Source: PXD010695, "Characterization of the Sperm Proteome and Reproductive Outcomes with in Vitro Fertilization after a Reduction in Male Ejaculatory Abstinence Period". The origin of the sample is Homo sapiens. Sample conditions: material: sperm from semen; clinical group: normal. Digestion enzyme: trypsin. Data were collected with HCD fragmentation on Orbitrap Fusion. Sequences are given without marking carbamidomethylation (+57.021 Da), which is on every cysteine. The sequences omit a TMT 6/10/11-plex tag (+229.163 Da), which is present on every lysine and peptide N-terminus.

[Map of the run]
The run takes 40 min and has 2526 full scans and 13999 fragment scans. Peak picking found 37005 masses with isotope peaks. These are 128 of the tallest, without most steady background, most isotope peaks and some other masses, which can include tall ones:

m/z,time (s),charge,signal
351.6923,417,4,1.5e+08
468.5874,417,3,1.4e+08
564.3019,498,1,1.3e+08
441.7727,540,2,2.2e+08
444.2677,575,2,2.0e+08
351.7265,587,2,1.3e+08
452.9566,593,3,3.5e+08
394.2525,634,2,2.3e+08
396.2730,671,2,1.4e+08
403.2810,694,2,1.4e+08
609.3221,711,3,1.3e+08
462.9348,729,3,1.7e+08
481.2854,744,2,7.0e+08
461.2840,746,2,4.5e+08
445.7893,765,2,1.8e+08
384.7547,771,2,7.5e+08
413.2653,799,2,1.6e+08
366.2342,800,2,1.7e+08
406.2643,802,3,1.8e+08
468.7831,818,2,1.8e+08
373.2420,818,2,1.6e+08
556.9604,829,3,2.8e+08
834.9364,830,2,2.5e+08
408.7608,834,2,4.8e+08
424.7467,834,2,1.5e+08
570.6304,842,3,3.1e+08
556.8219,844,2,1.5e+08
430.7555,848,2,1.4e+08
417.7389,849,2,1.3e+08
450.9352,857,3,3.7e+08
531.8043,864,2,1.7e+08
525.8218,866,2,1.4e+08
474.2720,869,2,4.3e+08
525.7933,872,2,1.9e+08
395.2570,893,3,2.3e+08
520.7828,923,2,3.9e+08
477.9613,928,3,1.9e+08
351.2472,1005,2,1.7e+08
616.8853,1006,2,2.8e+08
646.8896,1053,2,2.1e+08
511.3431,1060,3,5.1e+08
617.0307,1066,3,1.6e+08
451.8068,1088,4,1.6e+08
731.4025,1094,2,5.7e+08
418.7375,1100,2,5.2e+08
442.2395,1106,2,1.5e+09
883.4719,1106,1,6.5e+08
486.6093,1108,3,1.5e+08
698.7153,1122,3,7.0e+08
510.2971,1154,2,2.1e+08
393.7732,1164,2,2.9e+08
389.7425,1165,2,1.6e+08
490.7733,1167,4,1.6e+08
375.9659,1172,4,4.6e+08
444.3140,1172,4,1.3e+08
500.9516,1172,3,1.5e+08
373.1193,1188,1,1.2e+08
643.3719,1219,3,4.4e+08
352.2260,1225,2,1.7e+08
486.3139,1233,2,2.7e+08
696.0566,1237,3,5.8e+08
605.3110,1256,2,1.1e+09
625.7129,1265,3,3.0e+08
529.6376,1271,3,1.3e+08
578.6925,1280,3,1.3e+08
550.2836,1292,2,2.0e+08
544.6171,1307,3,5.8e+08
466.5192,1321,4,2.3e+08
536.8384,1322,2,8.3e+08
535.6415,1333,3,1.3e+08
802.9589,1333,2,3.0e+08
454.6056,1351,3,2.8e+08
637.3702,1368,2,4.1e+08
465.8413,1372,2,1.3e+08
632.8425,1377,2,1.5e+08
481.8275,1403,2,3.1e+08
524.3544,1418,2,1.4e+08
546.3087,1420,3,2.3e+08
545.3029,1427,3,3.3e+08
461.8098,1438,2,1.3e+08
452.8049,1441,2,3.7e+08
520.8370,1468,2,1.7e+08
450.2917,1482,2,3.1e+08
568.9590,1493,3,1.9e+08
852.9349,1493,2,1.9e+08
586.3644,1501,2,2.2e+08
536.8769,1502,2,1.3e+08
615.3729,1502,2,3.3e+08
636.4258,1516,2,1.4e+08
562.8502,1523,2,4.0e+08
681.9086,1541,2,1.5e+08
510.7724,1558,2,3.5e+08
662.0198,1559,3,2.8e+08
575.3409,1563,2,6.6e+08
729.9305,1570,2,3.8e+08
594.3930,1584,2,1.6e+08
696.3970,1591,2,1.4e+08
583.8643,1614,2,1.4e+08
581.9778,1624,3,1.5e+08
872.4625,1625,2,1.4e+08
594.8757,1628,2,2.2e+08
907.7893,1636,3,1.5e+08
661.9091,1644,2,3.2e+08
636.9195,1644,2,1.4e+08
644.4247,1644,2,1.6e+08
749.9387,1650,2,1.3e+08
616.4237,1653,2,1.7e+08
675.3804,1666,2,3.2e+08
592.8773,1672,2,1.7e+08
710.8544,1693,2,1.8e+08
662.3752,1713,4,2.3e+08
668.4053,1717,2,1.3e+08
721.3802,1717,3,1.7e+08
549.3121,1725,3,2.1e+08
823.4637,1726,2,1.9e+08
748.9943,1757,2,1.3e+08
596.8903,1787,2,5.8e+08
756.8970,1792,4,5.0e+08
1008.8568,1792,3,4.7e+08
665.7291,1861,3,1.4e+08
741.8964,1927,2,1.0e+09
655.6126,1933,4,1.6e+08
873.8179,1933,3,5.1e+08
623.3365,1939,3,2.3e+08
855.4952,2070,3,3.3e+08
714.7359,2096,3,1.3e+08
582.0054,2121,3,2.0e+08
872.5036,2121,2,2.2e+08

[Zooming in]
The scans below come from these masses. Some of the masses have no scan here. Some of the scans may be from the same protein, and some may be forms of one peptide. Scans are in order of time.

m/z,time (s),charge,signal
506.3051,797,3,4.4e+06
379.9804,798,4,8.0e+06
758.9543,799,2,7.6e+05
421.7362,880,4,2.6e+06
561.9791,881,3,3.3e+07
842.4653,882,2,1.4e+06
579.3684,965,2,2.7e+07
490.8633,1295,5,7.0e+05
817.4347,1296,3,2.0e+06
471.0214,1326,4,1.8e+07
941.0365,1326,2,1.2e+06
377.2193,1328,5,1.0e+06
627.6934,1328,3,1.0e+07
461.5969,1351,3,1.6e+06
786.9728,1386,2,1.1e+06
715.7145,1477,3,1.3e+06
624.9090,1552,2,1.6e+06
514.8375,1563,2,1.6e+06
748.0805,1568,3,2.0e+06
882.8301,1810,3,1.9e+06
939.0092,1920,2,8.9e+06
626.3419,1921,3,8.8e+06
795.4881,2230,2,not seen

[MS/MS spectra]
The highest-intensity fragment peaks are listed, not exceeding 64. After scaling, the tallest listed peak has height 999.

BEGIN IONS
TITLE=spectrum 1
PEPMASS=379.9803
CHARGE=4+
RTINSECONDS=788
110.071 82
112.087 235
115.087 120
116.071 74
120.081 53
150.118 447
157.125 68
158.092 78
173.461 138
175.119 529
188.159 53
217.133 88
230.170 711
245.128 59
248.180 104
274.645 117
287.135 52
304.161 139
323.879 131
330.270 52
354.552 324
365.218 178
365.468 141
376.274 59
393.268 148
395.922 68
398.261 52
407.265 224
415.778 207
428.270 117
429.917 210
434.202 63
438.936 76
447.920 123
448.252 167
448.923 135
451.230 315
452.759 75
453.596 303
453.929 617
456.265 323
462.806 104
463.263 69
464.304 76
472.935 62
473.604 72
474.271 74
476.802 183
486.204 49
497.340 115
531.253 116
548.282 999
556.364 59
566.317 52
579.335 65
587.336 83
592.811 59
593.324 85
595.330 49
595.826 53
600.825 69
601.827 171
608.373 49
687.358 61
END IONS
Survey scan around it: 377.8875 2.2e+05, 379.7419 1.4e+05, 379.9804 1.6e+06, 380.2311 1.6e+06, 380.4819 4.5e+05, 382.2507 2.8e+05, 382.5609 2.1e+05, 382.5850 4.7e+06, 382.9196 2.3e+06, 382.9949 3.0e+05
Proposed peptide: PEKRPFER
Conf.: 99%
From: Puromycin-sensitive aminopeptidase (NPEPPS, P55786) (or a close relative)
Annotation:
m/z 548.282: y_4
m/z 230.170: cleaved tag
m/z 175.119: y_1
m/z 354.552: y_6³⁺
m/z 456.265: b_2
m/z 451.230: y_3
m/z 112.087: imm(R-NH3)
m/z 407.265: b_3²⁺
m/z 476.802: b_4-NH3²⁺
m/z 304.161: y_2
m/z 323.879: b_4³⁺
m/z 274.645: y_4²⁺
m/z 428.270: a_2
m/z 531.253: y_4-NH3
m/z 587.336: y_7-NH3²⁺
m/z 158.092: y_1-NH3
m/z 434.202: y_3-NH3
m/z 687.358: y_5-NH3
m/z 120.081: imm(F)
m/z 398.261: b_3-H2O²⁺
m/z 287.135: y_2-NH3

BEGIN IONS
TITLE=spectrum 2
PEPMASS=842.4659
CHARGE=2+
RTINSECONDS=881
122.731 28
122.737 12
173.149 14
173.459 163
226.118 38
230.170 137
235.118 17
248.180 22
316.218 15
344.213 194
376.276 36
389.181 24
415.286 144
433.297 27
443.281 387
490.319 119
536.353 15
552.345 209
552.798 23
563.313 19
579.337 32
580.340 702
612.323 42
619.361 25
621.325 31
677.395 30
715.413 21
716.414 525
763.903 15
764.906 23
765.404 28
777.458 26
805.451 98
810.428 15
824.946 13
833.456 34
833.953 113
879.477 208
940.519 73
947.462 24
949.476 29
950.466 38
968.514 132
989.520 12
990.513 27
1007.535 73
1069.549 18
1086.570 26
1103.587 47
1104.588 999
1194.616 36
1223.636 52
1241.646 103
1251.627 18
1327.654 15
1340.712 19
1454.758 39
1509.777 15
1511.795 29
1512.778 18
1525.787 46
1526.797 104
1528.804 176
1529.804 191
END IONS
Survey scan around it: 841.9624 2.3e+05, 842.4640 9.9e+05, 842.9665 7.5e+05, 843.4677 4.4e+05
Proposed peptide: NVHPQYPEGGK
Conf.: 99%
From: NADH-cytochrome b5 reductase 2 (CYB5R2, Q6BCY4)
Annotation:
m/z 1104.588: y_8
m/z 580.340: b_3
m/z 716.414: y_5
m/z 443.281: b_2
m/z 552.345: a_3
m/z 879.477: y_6
m/z 344.213: b_1
m/z 415.286: a_2
m/z 230.170: cleaved tag
m/z 968.514: b_6
m/z 490.319: y_3
m/z 833.953: prec-NH3²⁺
m/z 1241.646: y_9
m/z 805.451: b_5
m/z 1007.535: y_7
m/z 940.519: a_6
m/z 1223.636: y_9-H2O
m/z 612.323: y_9-H2O²⁺
m/z 226.118: int PQ
m/z 376.276: y_1
m/z 1194.616: b_8
m/z 833.456: prec-H2O²⁺
m/z 621.325: y_9²⁺
m/z 677.395: b_4
m/z 433.297: y_2
m/z 990.513: y_7-NH3
m/z 1086.570: y_8-H2O
m/z 777.458: a_5
m/z 619.361: y_4
m/z 389.181: int PQY
m/z 552.798: y_8²⁺
m/z 1340.712: y_10
m/z 563.313: b_3-NH3
m/z 1251.627: b_9
m/z 235.118: int HP
m/z 316.218: a_1
m/z 989.520: y_7-H2O

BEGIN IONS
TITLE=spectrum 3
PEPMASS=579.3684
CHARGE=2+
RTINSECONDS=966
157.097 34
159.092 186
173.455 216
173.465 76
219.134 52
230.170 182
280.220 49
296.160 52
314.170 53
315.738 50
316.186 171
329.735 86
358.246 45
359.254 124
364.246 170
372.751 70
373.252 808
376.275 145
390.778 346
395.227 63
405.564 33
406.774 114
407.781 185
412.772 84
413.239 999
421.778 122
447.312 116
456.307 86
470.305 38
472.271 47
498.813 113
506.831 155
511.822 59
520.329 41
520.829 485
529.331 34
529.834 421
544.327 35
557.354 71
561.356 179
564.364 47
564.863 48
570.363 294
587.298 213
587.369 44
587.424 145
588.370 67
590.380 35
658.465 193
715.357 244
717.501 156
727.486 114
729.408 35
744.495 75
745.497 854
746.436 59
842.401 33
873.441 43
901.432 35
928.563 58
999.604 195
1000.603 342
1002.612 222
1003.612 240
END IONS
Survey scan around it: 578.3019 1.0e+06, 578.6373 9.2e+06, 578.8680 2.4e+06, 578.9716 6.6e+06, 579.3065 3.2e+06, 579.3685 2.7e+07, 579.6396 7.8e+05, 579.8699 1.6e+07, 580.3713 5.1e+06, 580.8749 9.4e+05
Proposed peptide: KASPPTV
Conf.: 99%
From: Puromycin-sensitive aminopeptidase (NPEPPS, P55786)
Annotation:
m/z 413.239: y_4
m/z 745.497: b_3
m/z 520.829: b_6²⁺
m/z 570.363: prec-H2O²⁺
m/z 658.465: b_2
m/z 230.170: cleaved tag
m/z 316.186: y_3
m/z 717.501: a_3
m/z 587.424: b_1
m/z 421.778: b_4²⁺
m/z 727.486: b_3-H2O
m/z 412.772: b_4-H2O²⁺
m/z 395.227: y_4-H2O
m/z 511.822: b_6-H2O²⁺
m/z 296.160: int PPT
m/z 219.134: y_2
m/z 470.305: b_5²⁺

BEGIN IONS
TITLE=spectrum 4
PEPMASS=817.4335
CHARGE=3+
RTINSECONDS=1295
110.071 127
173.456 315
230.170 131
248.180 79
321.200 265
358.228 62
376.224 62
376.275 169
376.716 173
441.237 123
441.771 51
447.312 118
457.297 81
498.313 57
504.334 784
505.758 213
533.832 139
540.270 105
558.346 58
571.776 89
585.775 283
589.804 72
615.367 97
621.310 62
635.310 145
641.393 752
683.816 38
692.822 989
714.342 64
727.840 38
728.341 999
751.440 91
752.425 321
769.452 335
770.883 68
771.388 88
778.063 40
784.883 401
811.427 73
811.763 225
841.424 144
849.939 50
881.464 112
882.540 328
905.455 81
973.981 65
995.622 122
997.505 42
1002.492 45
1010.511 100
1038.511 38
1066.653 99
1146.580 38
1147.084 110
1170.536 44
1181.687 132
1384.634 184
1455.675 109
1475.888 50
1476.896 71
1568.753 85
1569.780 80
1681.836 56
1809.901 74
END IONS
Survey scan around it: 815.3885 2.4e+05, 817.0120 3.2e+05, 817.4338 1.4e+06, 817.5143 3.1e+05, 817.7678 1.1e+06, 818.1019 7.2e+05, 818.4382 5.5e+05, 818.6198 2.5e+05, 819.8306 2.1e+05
Proposed peptide: GAVTGHEECVDALLQHGAK
Conf.: 99%
From: Serine/threonine-protein phosphatase 6 regulatory ankyrin repeat subunit A (ANKRD28, O15084)
Annotation:
m/z 728.341: b_12²⁺
m/z 692.822: b_11²⁺
m/z 504.334: y_3
m/z 641.393: y_4
m/z 784.883: b_13²⁺
m/z 769.452: y_5
m/z 882.540: y_6
m/z 752.425: b_6
m/z 585.775: b_9²⁺
m/z 321.200: y_4²⁺
m/z 811.763: prec-NH3³⁺
m/z 505.758: b_8²⁺
m/z 1384.634: b_11
m/z 376.716: b_6²⁺
m/z 376.275: y_1
m/z 635.310: b_10²⁺
m/z 841.424: b_14²⁺
m/z 533.832: y_8²⁺
m/z 1181.687: y_9
m/z 230.170: cleaved tag
m/z 110.071: imm(H)
m/z 441.237: b_7²⁺
m/z 995.622: y_7
m/z 447.312: y_2
m/z 881.464: b_7
m/z 1455.675: b_12
m/z 1010.511: b_8
m/z 1066.653: y_8
m/z 615.367: b_5
m/z 1568.753: b_13
m/z 457.297: b_3
m/z 905.455: b_15²⁺
m/z 1809.901: b_15
m/z 811.427: prec-H2O³⁺
m/z 973.981: b_16²⁺
m/z 358.228: b_2
m/z 558.346: b_4
m/z 498.313: y_7²⁺
m/z 1681.836: b_14
m/z 441.771: y_6²⁺
m/z 849.939: y_13²⁺
m/z 1002.492: b_17²⁺
m/z 1170.536: b_9
m/z 997.505: y_16²⁺
m/z 683.816: b_11-H2O²⁺

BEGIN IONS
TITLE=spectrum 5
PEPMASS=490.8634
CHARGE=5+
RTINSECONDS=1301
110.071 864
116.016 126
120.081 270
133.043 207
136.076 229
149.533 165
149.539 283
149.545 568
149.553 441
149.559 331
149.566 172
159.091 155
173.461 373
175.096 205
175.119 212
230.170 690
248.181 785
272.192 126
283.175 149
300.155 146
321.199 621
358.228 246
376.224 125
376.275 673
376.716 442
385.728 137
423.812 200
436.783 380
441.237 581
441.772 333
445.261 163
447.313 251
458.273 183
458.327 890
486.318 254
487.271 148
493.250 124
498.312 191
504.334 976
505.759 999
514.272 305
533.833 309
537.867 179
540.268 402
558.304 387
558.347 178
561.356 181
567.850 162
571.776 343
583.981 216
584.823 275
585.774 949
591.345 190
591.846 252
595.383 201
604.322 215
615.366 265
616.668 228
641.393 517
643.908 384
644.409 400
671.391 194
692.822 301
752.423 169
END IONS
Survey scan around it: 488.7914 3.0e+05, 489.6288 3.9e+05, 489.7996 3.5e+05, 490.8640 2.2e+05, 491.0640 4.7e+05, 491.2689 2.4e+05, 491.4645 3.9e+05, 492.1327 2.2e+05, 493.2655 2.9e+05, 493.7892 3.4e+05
Same neutral mass as scan 4, in a different charge state and at about the same time. The peaks in common include scan 4's y_1, y_2, y_3, y_4, y_4²⁺, y_6²⁺, y_7²⁺ and y_8²⁺.
Proposed peptide: GAVTGHEECVDALLQHGAK
Conf.: 99%
From: Serine/threonine-protein phosphatase 6 regulatory ankyrin repeat subunit A (ANKRD28, O15084)
Annotation:
m/z 505.759: b_8²⁺
m/z 504.334: y_3
m/z 585.774: b_9²⁺
m/z 110.071: imm(H)
m/z 230.170: cleaved tag
m/z 376.275: y_1
m/z 321.199: y_4²⁺
m/z 441.237: b_7²⁺
m/z 641.393: y_4
m/z 376.716: b_6²⁺
m/z 441.772: y_6²⁺
m/z 533.833: y_8²⁺
m/z 692.822: b_11²⁺
m/z 615.366: b_5
m/z 591.846: y_9²⁺ isotope
m/z 447.313: y_2
m/z 358.228: b_2
m/z 133.043: imm(C(cam))
m/z 498.312: y_7²⁺
m/z 591.345: y_9²⁺
m/z 558.347: b_4
m/z 752.423: b_6
m/z 300.155: int DAL

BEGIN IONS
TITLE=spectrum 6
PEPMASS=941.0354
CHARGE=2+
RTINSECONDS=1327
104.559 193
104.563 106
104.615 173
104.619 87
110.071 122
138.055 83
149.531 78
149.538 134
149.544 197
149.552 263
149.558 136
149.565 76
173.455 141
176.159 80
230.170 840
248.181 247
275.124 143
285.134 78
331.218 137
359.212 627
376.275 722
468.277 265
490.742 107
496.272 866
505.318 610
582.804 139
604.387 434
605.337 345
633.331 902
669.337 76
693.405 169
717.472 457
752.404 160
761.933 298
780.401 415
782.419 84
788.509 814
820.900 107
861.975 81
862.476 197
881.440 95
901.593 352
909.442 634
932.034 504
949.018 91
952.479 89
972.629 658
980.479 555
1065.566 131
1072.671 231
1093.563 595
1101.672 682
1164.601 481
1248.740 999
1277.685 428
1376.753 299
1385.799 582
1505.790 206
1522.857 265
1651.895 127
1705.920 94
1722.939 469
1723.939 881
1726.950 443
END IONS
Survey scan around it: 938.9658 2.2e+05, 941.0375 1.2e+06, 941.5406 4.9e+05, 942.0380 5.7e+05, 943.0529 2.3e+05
Proposed peptide: EHHFEAIALVEK
Conf.: 99%
From: Aflatoxin B1 aldehyde reductase member 2 (AKR7A2, O43488)
Annotation:
m/z 1248.740: y_9
m/z 633.331: b_3
m/z 496.272: b_2
m/z 230.170: cleaved tag
m/z 788.509: y_5
m/z 376.275: y_1
m/z 1101.672: y_8
m/z 972.629: y_7
m/z 909.442: b_5
m/z 359.212: b_1
m/z 505.318: y_2
m/z 1093.563: b_7
m/z 1385.799: y_10
m/z 980.479: b_6
m/z 932.034: prec-H2O²⁺
m/z 1164.601: b_8
m/z 717.472: y_4
m/z 604.387: y_3
m/z 1277.685: b_9
m/z 780.401: b_4
m/z 901.593: y_6
m/z 605.337: a_3
m/z 1376.753: b_10
m/z 761.933: y_11²⁺
m/z 1522.857: y_11
m/z 468.277: a_2
m/z 1505.790: b_11
m/z 693.405: y_10²⁺
m/z 752.404: a_4
m/z 275.124: int HH
m/z 582.804: b_8²⁺
m/z 331.218: a_1
m/z 1065.566: a_7
m/z 110.071: imm(H)
m/z 490.742: b_6²⁺
m/z 952.479: a_6
m/z 285.134: int HF

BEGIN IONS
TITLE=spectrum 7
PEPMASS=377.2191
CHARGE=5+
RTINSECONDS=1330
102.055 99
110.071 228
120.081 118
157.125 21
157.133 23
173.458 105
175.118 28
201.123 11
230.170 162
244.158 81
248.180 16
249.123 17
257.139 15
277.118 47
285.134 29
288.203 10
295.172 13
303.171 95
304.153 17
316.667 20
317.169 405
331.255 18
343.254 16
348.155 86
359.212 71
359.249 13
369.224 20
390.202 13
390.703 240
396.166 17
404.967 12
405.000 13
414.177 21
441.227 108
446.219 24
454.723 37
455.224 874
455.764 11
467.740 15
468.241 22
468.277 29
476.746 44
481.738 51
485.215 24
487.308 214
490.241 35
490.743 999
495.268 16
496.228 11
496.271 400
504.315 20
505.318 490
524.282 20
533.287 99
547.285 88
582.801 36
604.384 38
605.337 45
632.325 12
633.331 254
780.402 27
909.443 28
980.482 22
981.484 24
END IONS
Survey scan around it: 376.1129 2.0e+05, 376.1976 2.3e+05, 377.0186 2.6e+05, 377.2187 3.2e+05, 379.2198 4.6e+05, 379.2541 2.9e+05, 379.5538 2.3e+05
Proposed peptide: EHHFEAIALVEK as its M+1 isotope
Conf.: 99%
From: Aflatoxin B1 aldehyde reductase member 2 (AKR7A2, O43488)
Annotation:
m/z 490.743: b_6²⁺
m/z 455.224: b_5²⁺
m/z 505.318: y_2
m/z 317.169: b_3²⁺
m/z 496.271: b_2
m/z 633.331: b_3
m/z 390.703: b_4²⁺
m/z 110.071: imm(H)
m/z 487.308: y_2-H2O
m/z 230.170: cleaved tag
m/z 120.081: imm(F)
m/z 102.055: imm(E)
m/z 547.285: b_7²⁺
m/z 348.155: int FEA
m/z 244.158: y_2-H2O²⁺
m/z 359.212: b_1
m/z 481.738: b_6-H2O²⁺
m/z 277.118: int FE
m/z 605.337: a_3
m/z 604.384: y_3
m/z 582.801: b_8²⁺
m/z 285.134: int HF
m/z 468.277: a_2
m/z 909.443: b_5
m/z 780.402: b_4
m/z 981.484: b_6 isotope
m/z 446.219: b_5-H2O²⁺
m/z 485.215: int HFEA
m/z 980.482: b_6
m/z 414.177: int HFE
m/z 249.123: int FE-CO
m/z 396.166: int HFE-H2O
m/z 257.139: int HF-CO
m/z 359.249: y_1-NH3

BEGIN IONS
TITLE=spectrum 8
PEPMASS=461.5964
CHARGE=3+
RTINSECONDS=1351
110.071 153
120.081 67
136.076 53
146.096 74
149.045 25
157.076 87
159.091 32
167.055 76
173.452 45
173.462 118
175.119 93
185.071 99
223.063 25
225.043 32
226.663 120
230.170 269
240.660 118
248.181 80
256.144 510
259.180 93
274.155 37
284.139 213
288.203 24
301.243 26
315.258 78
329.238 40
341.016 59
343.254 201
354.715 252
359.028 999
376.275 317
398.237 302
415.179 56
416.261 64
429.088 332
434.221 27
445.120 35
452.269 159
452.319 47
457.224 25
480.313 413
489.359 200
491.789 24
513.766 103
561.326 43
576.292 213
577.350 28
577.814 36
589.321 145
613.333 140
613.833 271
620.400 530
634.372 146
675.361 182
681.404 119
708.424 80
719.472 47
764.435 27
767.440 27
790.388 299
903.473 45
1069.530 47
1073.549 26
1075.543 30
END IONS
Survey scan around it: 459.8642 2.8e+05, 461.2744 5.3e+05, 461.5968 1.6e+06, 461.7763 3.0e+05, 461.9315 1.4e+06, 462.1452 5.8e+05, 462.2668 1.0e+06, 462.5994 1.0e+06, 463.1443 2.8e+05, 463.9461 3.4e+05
Proposed peptide: IHLDVCQLR
Conf.: 99%
From: UDP-GalNAc:beta-1,3-N-acetylgalactosaminyltransferase 1 (B3GALNT1, O75752)
Annotation:
m/z 480.313: b_2
m/z 790.388: y_6
m/z 230.170: cleaved tag
m/z 354.715: b_4²⁺
m/z 576.292: y_4
m/z 343.254: b_1
m/z 675.361: y_5
m/z 110.071: imm(H)
m/z 240.660: b_2²⁺
m/z 175.119: y_1
m/z 708.424: b_4
m/z 315.258: a_1
m/z 416.261: y_3
m/z 452.319: a_2
m/z 903.473: y_7
m/z 288.203: y_2

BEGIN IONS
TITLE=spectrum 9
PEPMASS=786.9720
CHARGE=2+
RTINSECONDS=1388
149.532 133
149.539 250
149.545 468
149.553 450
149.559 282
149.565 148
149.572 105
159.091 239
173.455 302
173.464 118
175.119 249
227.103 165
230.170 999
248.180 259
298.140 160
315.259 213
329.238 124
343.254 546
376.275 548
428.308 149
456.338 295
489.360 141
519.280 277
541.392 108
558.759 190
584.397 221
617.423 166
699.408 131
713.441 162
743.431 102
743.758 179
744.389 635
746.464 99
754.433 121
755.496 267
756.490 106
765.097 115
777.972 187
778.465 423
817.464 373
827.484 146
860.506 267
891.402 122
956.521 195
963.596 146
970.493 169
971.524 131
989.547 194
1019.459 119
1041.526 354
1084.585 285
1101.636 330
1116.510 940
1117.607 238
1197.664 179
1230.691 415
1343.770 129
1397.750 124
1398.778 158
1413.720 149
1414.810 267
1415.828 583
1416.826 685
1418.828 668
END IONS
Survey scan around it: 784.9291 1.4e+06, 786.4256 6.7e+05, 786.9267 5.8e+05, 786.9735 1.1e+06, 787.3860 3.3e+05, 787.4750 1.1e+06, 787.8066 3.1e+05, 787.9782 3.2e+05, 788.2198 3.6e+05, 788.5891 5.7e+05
Proposed peptide: LLQENEQLK
Conf.: 99%
From: Cilia- and flagella-associated protein 157 (CFAP157, Q5JU67)
Annotation:
m/z 230.170: cleaved tag
m/z 376.275: y_1
m/z 343.254: b_1
m/z 778.465: prec-NH3²⁺
m/z 1230.691: y_8
m/z 456.338: b_2
m/z 1084.585: b_7
m/z 860.506: y_5
m/z 1117.607: y_7
m/z 584.397: b_3
m/z 315.259: a_1
m/z 956.521: b_6
m/z 989.547: y_6
m/z 777.972: prec-H2O²⁺
m/z 1197.664: b_8
m/z 617.423: y_3
m/z 713.441: b_4
m/z 827.484: b_5
m/z 489.360: y_2
m/z 746.464: y_4

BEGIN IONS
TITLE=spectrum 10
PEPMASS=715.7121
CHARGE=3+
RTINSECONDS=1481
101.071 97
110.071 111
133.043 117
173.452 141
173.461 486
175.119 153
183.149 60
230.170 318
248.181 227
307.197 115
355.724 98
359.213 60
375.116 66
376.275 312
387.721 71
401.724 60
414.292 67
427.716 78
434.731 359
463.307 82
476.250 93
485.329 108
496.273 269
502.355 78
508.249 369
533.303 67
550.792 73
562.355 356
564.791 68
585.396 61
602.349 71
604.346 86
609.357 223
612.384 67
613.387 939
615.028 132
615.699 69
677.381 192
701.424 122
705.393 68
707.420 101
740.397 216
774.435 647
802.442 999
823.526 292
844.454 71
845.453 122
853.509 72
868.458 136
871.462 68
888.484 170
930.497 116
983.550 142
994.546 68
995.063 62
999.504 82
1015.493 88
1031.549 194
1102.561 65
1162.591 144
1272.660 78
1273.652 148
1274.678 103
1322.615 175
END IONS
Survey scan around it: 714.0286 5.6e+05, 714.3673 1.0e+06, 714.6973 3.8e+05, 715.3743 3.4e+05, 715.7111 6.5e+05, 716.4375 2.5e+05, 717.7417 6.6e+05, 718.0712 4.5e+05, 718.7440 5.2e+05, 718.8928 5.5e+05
Proposed peptide: LAAQPLCMTQPTASGTLR
Conf.: 90%
From: Rhotekin (RTKN, Q9BST9)
Annotation:
m/z 802.442: y_8
m/z 613.387: b_4
m/z 230.170: cleaved tag
m/z 823.526: b_6
m/z 1031.549: y_10
m/z 1322.615: y_12
m/z 175.119: y_1
m/z 1162.591: y_11
m/z 983.550: b_7
m/z 133.043: imm(C(cam))
m/z 930.497: y_9
m/z 485.329: b_3
m/z 101.071: imm(Q)
m/z 604.346: y_6
m/z 705.393: y_7
m/z 414.292: b_2
m/z 533.303: y_5
m/z 585.396: a_4
m/z 401.724: y_8²⁺

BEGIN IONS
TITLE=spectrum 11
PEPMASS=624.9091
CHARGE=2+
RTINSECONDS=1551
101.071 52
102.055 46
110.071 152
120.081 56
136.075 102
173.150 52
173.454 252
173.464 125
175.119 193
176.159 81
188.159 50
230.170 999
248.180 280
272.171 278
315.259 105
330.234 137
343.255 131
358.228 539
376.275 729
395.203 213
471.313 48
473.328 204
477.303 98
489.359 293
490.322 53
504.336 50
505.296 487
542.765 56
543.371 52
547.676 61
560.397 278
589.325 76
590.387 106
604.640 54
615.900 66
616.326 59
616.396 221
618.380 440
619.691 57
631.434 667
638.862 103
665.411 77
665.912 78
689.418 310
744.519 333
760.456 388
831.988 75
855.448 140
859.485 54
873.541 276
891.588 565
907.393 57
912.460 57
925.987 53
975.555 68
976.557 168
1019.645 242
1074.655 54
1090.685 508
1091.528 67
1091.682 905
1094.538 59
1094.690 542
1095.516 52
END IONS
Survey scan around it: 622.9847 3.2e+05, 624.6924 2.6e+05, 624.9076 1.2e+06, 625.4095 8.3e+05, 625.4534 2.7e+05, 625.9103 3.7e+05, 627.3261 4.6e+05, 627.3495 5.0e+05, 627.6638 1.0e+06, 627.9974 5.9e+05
Proposed peptide: QFIAAIK
Conf.: 99%
From: Rho GTPase-activating protein 27 (ARHGAP27, Q6ZUM4)
Annotation:
m/z 230.170: cleaved tag
m/z 376.275: y_1
m/z 631.434: y_4
m/z 891.588: y_6
m/z 358.228: b_1
m/z 505.296: b_2
m/z 618.380: b_3
m/z 760.456: b_5
m/z 744.519: y_5
m/z 689.418: b_4
m/z 489.359: y_2
m/z 560.397: y_3
m/z 873.541: b_6
m/z 616.396: prec-NH3²⁺
m/z 330.234: a_1
m/z 590.387: a_3
m/z 477.303: a_2
m/z 615.900: prec-H2O²⁺
m/z 120.081: imm(F)
m/z 101.071: imm(Q)
m/z 543.371: y_3-NH3

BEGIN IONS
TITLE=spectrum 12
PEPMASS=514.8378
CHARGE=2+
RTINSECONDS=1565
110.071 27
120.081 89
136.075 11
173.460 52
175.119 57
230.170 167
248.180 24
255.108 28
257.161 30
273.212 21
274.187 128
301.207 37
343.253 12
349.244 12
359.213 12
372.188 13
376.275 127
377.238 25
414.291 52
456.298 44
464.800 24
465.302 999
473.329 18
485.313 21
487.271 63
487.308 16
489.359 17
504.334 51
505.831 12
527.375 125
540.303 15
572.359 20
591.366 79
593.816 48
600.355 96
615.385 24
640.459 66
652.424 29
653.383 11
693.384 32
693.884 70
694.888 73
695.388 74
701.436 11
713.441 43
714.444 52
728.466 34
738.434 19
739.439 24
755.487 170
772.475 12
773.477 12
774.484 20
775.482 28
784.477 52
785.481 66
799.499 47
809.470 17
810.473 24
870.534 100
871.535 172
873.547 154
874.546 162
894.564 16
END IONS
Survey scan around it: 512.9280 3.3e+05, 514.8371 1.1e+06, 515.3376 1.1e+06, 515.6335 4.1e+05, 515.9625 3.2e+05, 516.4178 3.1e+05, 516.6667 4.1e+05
Proposed peptide: not identified

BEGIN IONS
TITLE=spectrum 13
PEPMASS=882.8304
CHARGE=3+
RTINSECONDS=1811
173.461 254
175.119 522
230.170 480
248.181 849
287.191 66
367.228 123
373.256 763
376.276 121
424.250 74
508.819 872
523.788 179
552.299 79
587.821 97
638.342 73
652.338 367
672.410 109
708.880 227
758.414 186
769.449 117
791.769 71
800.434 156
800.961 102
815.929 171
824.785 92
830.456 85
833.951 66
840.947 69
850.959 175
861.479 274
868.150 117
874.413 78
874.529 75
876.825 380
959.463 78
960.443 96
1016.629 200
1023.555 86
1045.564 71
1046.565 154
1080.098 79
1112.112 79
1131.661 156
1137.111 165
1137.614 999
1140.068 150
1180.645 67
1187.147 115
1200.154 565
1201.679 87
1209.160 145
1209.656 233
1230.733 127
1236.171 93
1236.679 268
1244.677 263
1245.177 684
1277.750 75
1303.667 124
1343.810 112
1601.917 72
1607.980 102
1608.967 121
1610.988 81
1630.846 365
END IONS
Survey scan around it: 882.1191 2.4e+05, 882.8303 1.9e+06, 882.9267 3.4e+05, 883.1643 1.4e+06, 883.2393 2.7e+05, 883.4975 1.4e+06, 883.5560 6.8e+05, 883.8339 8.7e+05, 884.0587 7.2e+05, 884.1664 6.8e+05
Proposed peptide: no confident match

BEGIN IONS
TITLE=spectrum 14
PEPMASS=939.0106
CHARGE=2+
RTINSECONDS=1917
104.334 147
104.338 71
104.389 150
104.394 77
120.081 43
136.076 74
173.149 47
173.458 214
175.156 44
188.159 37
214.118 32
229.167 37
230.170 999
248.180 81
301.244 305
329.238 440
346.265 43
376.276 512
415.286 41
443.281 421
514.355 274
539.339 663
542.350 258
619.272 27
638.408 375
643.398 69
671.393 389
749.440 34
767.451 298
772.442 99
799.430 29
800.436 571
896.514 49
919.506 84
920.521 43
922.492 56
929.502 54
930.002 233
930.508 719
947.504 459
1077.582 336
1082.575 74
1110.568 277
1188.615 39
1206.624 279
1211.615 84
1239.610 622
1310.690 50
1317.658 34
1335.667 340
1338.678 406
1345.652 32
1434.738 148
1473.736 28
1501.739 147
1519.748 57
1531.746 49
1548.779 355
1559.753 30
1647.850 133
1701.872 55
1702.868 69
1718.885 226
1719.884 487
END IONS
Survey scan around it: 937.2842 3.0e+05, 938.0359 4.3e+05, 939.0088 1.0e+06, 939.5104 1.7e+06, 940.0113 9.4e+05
Proposed peptide: VNVEEFYEVYK
Conf.: 99%
From: Nucleoside diphosphate kinase homolog 7 (NME7, Q9Y5B8)
Annotation:
m/z 230.170: cleaved tag
m/z 930.508: y_5
m/z 539.339: y_2
m/z 1239.610: b_8
m/z 800.436: b_5
m/z 376.276: y_1
m/z 947.504: b_6
m/z 329.238: b_1
m/z 443.281: b_2
m/z 1338.678: b_9
m/z 671.393: b_4
m/z 638.408: y_3
m/z 1548.779: y_10
m/z 1335.667: y_8
m/z 1077.582: y_6
m/z 301.244: a_1
m/z 767.451: y_4
m/z 1206.624: y_7
m/z 1110.568: b_7
m/z 514.355: a_3
m/z 542.350: b_3
m/z 930.002: prec-H2O²⁺
m/z 1434.738: y_9
m/z 1501.739: b_10
m/z 772.442: a_5
m/z 919.506: a_6
m/z 1211.615: a_8
m/z 1082.575: a_7
m/z 136.076: imm(Y)
m/z 643.398: a_4
m/z 1310.690: a_9
m/z 1531.746: y_10-NH3
m/z 120.081: imm(F)
m/z 415.286: a_2
m/z 1188.615: y_7-H2O
m/z 1317.658: y_8-H2O
m/z 749.440: y_4-H2O
m/z 214.118: int NV

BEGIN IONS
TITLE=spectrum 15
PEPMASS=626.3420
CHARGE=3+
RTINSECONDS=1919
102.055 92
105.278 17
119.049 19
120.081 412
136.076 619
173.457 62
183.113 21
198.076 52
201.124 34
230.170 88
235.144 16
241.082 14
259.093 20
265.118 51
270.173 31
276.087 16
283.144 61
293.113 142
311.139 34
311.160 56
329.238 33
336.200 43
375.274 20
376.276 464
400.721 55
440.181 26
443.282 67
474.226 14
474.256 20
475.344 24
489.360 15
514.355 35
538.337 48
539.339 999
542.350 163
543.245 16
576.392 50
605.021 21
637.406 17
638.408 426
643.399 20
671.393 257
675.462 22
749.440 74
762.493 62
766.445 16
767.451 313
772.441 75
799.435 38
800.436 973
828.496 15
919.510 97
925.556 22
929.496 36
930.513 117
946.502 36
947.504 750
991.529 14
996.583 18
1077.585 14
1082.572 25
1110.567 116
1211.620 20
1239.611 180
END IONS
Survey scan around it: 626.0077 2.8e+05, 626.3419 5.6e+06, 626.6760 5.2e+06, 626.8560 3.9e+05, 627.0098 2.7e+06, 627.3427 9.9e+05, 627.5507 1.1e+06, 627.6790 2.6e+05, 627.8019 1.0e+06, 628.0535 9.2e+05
Same neutral mass as scan 14, at another charge and at about the same time. Recurring here: scan 14's b_7, b_8, y_1, y_2, y_3, y_4, y_5 and y_6.
Proposed peptide: VNVEEFYEVYK
Conf.: 99%
From: Nucleoside diphosphate kinase homolog 7 (NME7, Q9Y5B8)
Annotation:
m/z 539.339: y_2
m/z 800.436: b_5
m/z 947.504: b_6
m/z 136.076: imm(Y)
m/z 376.276: y_1
m/z 638.408: y_3
m/z 120.081: imm(F)
m/z 767.451: y_4
m/z 671.393: b_4
m/z 1239.611: b_8
m/z 542.350: b_3
m/z 293.113: int YE
m/z 930.513: y_5
m/z 1110.567: b_7
m/z 919.510: a_6
m/z 102.055: imm(E)
m/z 230.170: cleaved tag
m/z 772.441: a_5
m/z 749.440: y_4-H2O
m/z 443.282: b_2
m/z 283.144: int FY-CO
m/z 265.118: int YE-CO
m/z 929.496: b_6-H2O
m/z 514.355: a_3
m/z 311.139: int FY
m/z 329.238: b_1
m/z 270.173: y_2²⁺
m/z 440.181: int EFY
m/z 1082.572: a_7
m/z 643.399: a_4
m/z 1211.620: a_8
m/z 259.093: int EE
m/z 1077.585: y_6
m/z 241.082: int EE-H2O

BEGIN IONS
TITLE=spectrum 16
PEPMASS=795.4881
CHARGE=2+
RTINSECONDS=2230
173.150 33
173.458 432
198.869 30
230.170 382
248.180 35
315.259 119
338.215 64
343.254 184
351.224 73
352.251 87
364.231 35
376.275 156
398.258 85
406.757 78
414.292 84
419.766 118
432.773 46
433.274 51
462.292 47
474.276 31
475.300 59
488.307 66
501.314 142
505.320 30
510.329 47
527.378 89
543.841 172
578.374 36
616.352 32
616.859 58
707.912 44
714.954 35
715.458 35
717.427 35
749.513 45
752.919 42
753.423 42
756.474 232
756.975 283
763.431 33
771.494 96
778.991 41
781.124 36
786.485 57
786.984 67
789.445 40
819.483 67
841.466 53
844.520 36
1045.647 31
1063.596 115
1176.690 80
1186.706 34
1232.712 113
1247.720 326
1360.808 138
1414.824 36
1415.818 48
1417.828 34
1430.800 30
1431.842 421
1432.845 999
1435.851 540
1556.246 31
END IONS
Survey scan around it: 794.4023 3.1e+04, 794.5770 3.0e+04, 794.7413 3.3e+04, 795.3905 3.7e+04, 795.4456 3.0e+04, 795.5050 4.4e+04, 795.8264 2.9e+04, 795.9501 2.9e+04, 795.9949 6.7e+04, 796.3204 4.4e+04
Proposed peptide: IAIYELLFK and a sodium ion in place of a proton (+21.982 Da), position not fixed by the fragments
Conf.: 90%
From: Small ribosomal subunit protein eS10 (RPS10, P46783)
Annotation:
m/z 230.170: cleaved tag
m/z 1247.720: y_8
m/z 343.254: b_1
m/z 376.275: y_1
m/z 315.259: a_1
m/z 1063.596: y_6
m/z 527.378: b_3
m/z 414.292: b_2
m/z 1176.690: y_7
m/z 786.984: prec-NH3²⁺
m/z 786.485: prec-H2O²⁺
m/z 841.466: b_5
m/z 749.513: y_4

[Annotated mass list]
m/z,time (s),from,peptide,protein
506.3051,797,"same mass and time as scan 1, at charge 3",PEKRPFER,NPEPPS (or a close relative)
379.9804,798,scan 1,PEKRPFER,NPEPPS (or a close relative)
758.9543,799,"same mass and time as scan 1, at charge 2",PEKRPFER,NPEPPS (or a close relative)
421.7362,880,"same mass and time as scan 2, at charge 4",NVHPQYPEGGK,CYB5R2
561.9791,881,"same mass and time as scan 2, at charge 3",NVHPQYPEGGK,CYB5R2
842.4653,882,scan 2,NVHPQYPEGGK,CYB5R2
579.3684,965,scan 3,KASPPTV,NPEPPS
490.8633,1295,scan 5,GAVTGHEECVDALLQHGAK,ANKRD28
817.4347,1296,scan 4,GAVTGHEECVDALLQHGAK,ANKRD28
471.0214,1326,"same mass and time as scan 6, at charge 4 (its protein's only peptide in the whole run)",EHHFEAIALVEK,AKR7A2 (rests on one peptide)
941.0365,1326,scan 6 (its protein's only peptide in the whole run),EHHFEAIALVEK,AKR7A2 (rests on one peptide)
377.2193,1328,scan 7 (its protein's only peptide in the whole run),EHHFEAIALVEK as its M+1 isotope,AKR7A2 (rests on one peptide)
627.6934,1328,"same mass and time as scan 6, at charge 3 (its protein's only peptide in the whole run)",EHHFEAIALVEK,AKR7A2 (rests on one peptide)
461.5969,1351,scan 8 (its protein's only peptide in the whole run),IHLDVCQLR,B3GALNT1 (rests on one peptide)
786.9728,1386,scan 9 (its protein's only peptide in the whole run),LLQENEQLK,CFAP157 (rests on one peptide)
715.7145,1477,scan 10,LAAQPLCMTQPTASGTLR,RTKN
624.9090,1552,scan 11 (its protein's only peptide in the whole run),QFIAAIK,ARHGAP27 (rests on one peptide)
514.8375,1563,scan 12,no label,-
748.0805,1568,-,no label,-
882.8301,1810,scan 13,no label,-
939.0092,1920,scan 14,VNVEEFYEVYK,NME7
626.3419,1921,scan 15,VNVEEFYEVYK,NME7
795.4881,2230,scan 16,"IAIYELLFK plus a sodium ion in place of a proton (+21.982 Da), site not determined",RPS10

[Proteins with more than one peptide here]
- Scans 1 and 3: 2 peptides of Puromycin-sensitive aminopeptidase (NPEPPS, P55786). These scans cover residues 46-53 and 913-919 of its 919 residues. 1 of the peptides could also come from a close relative.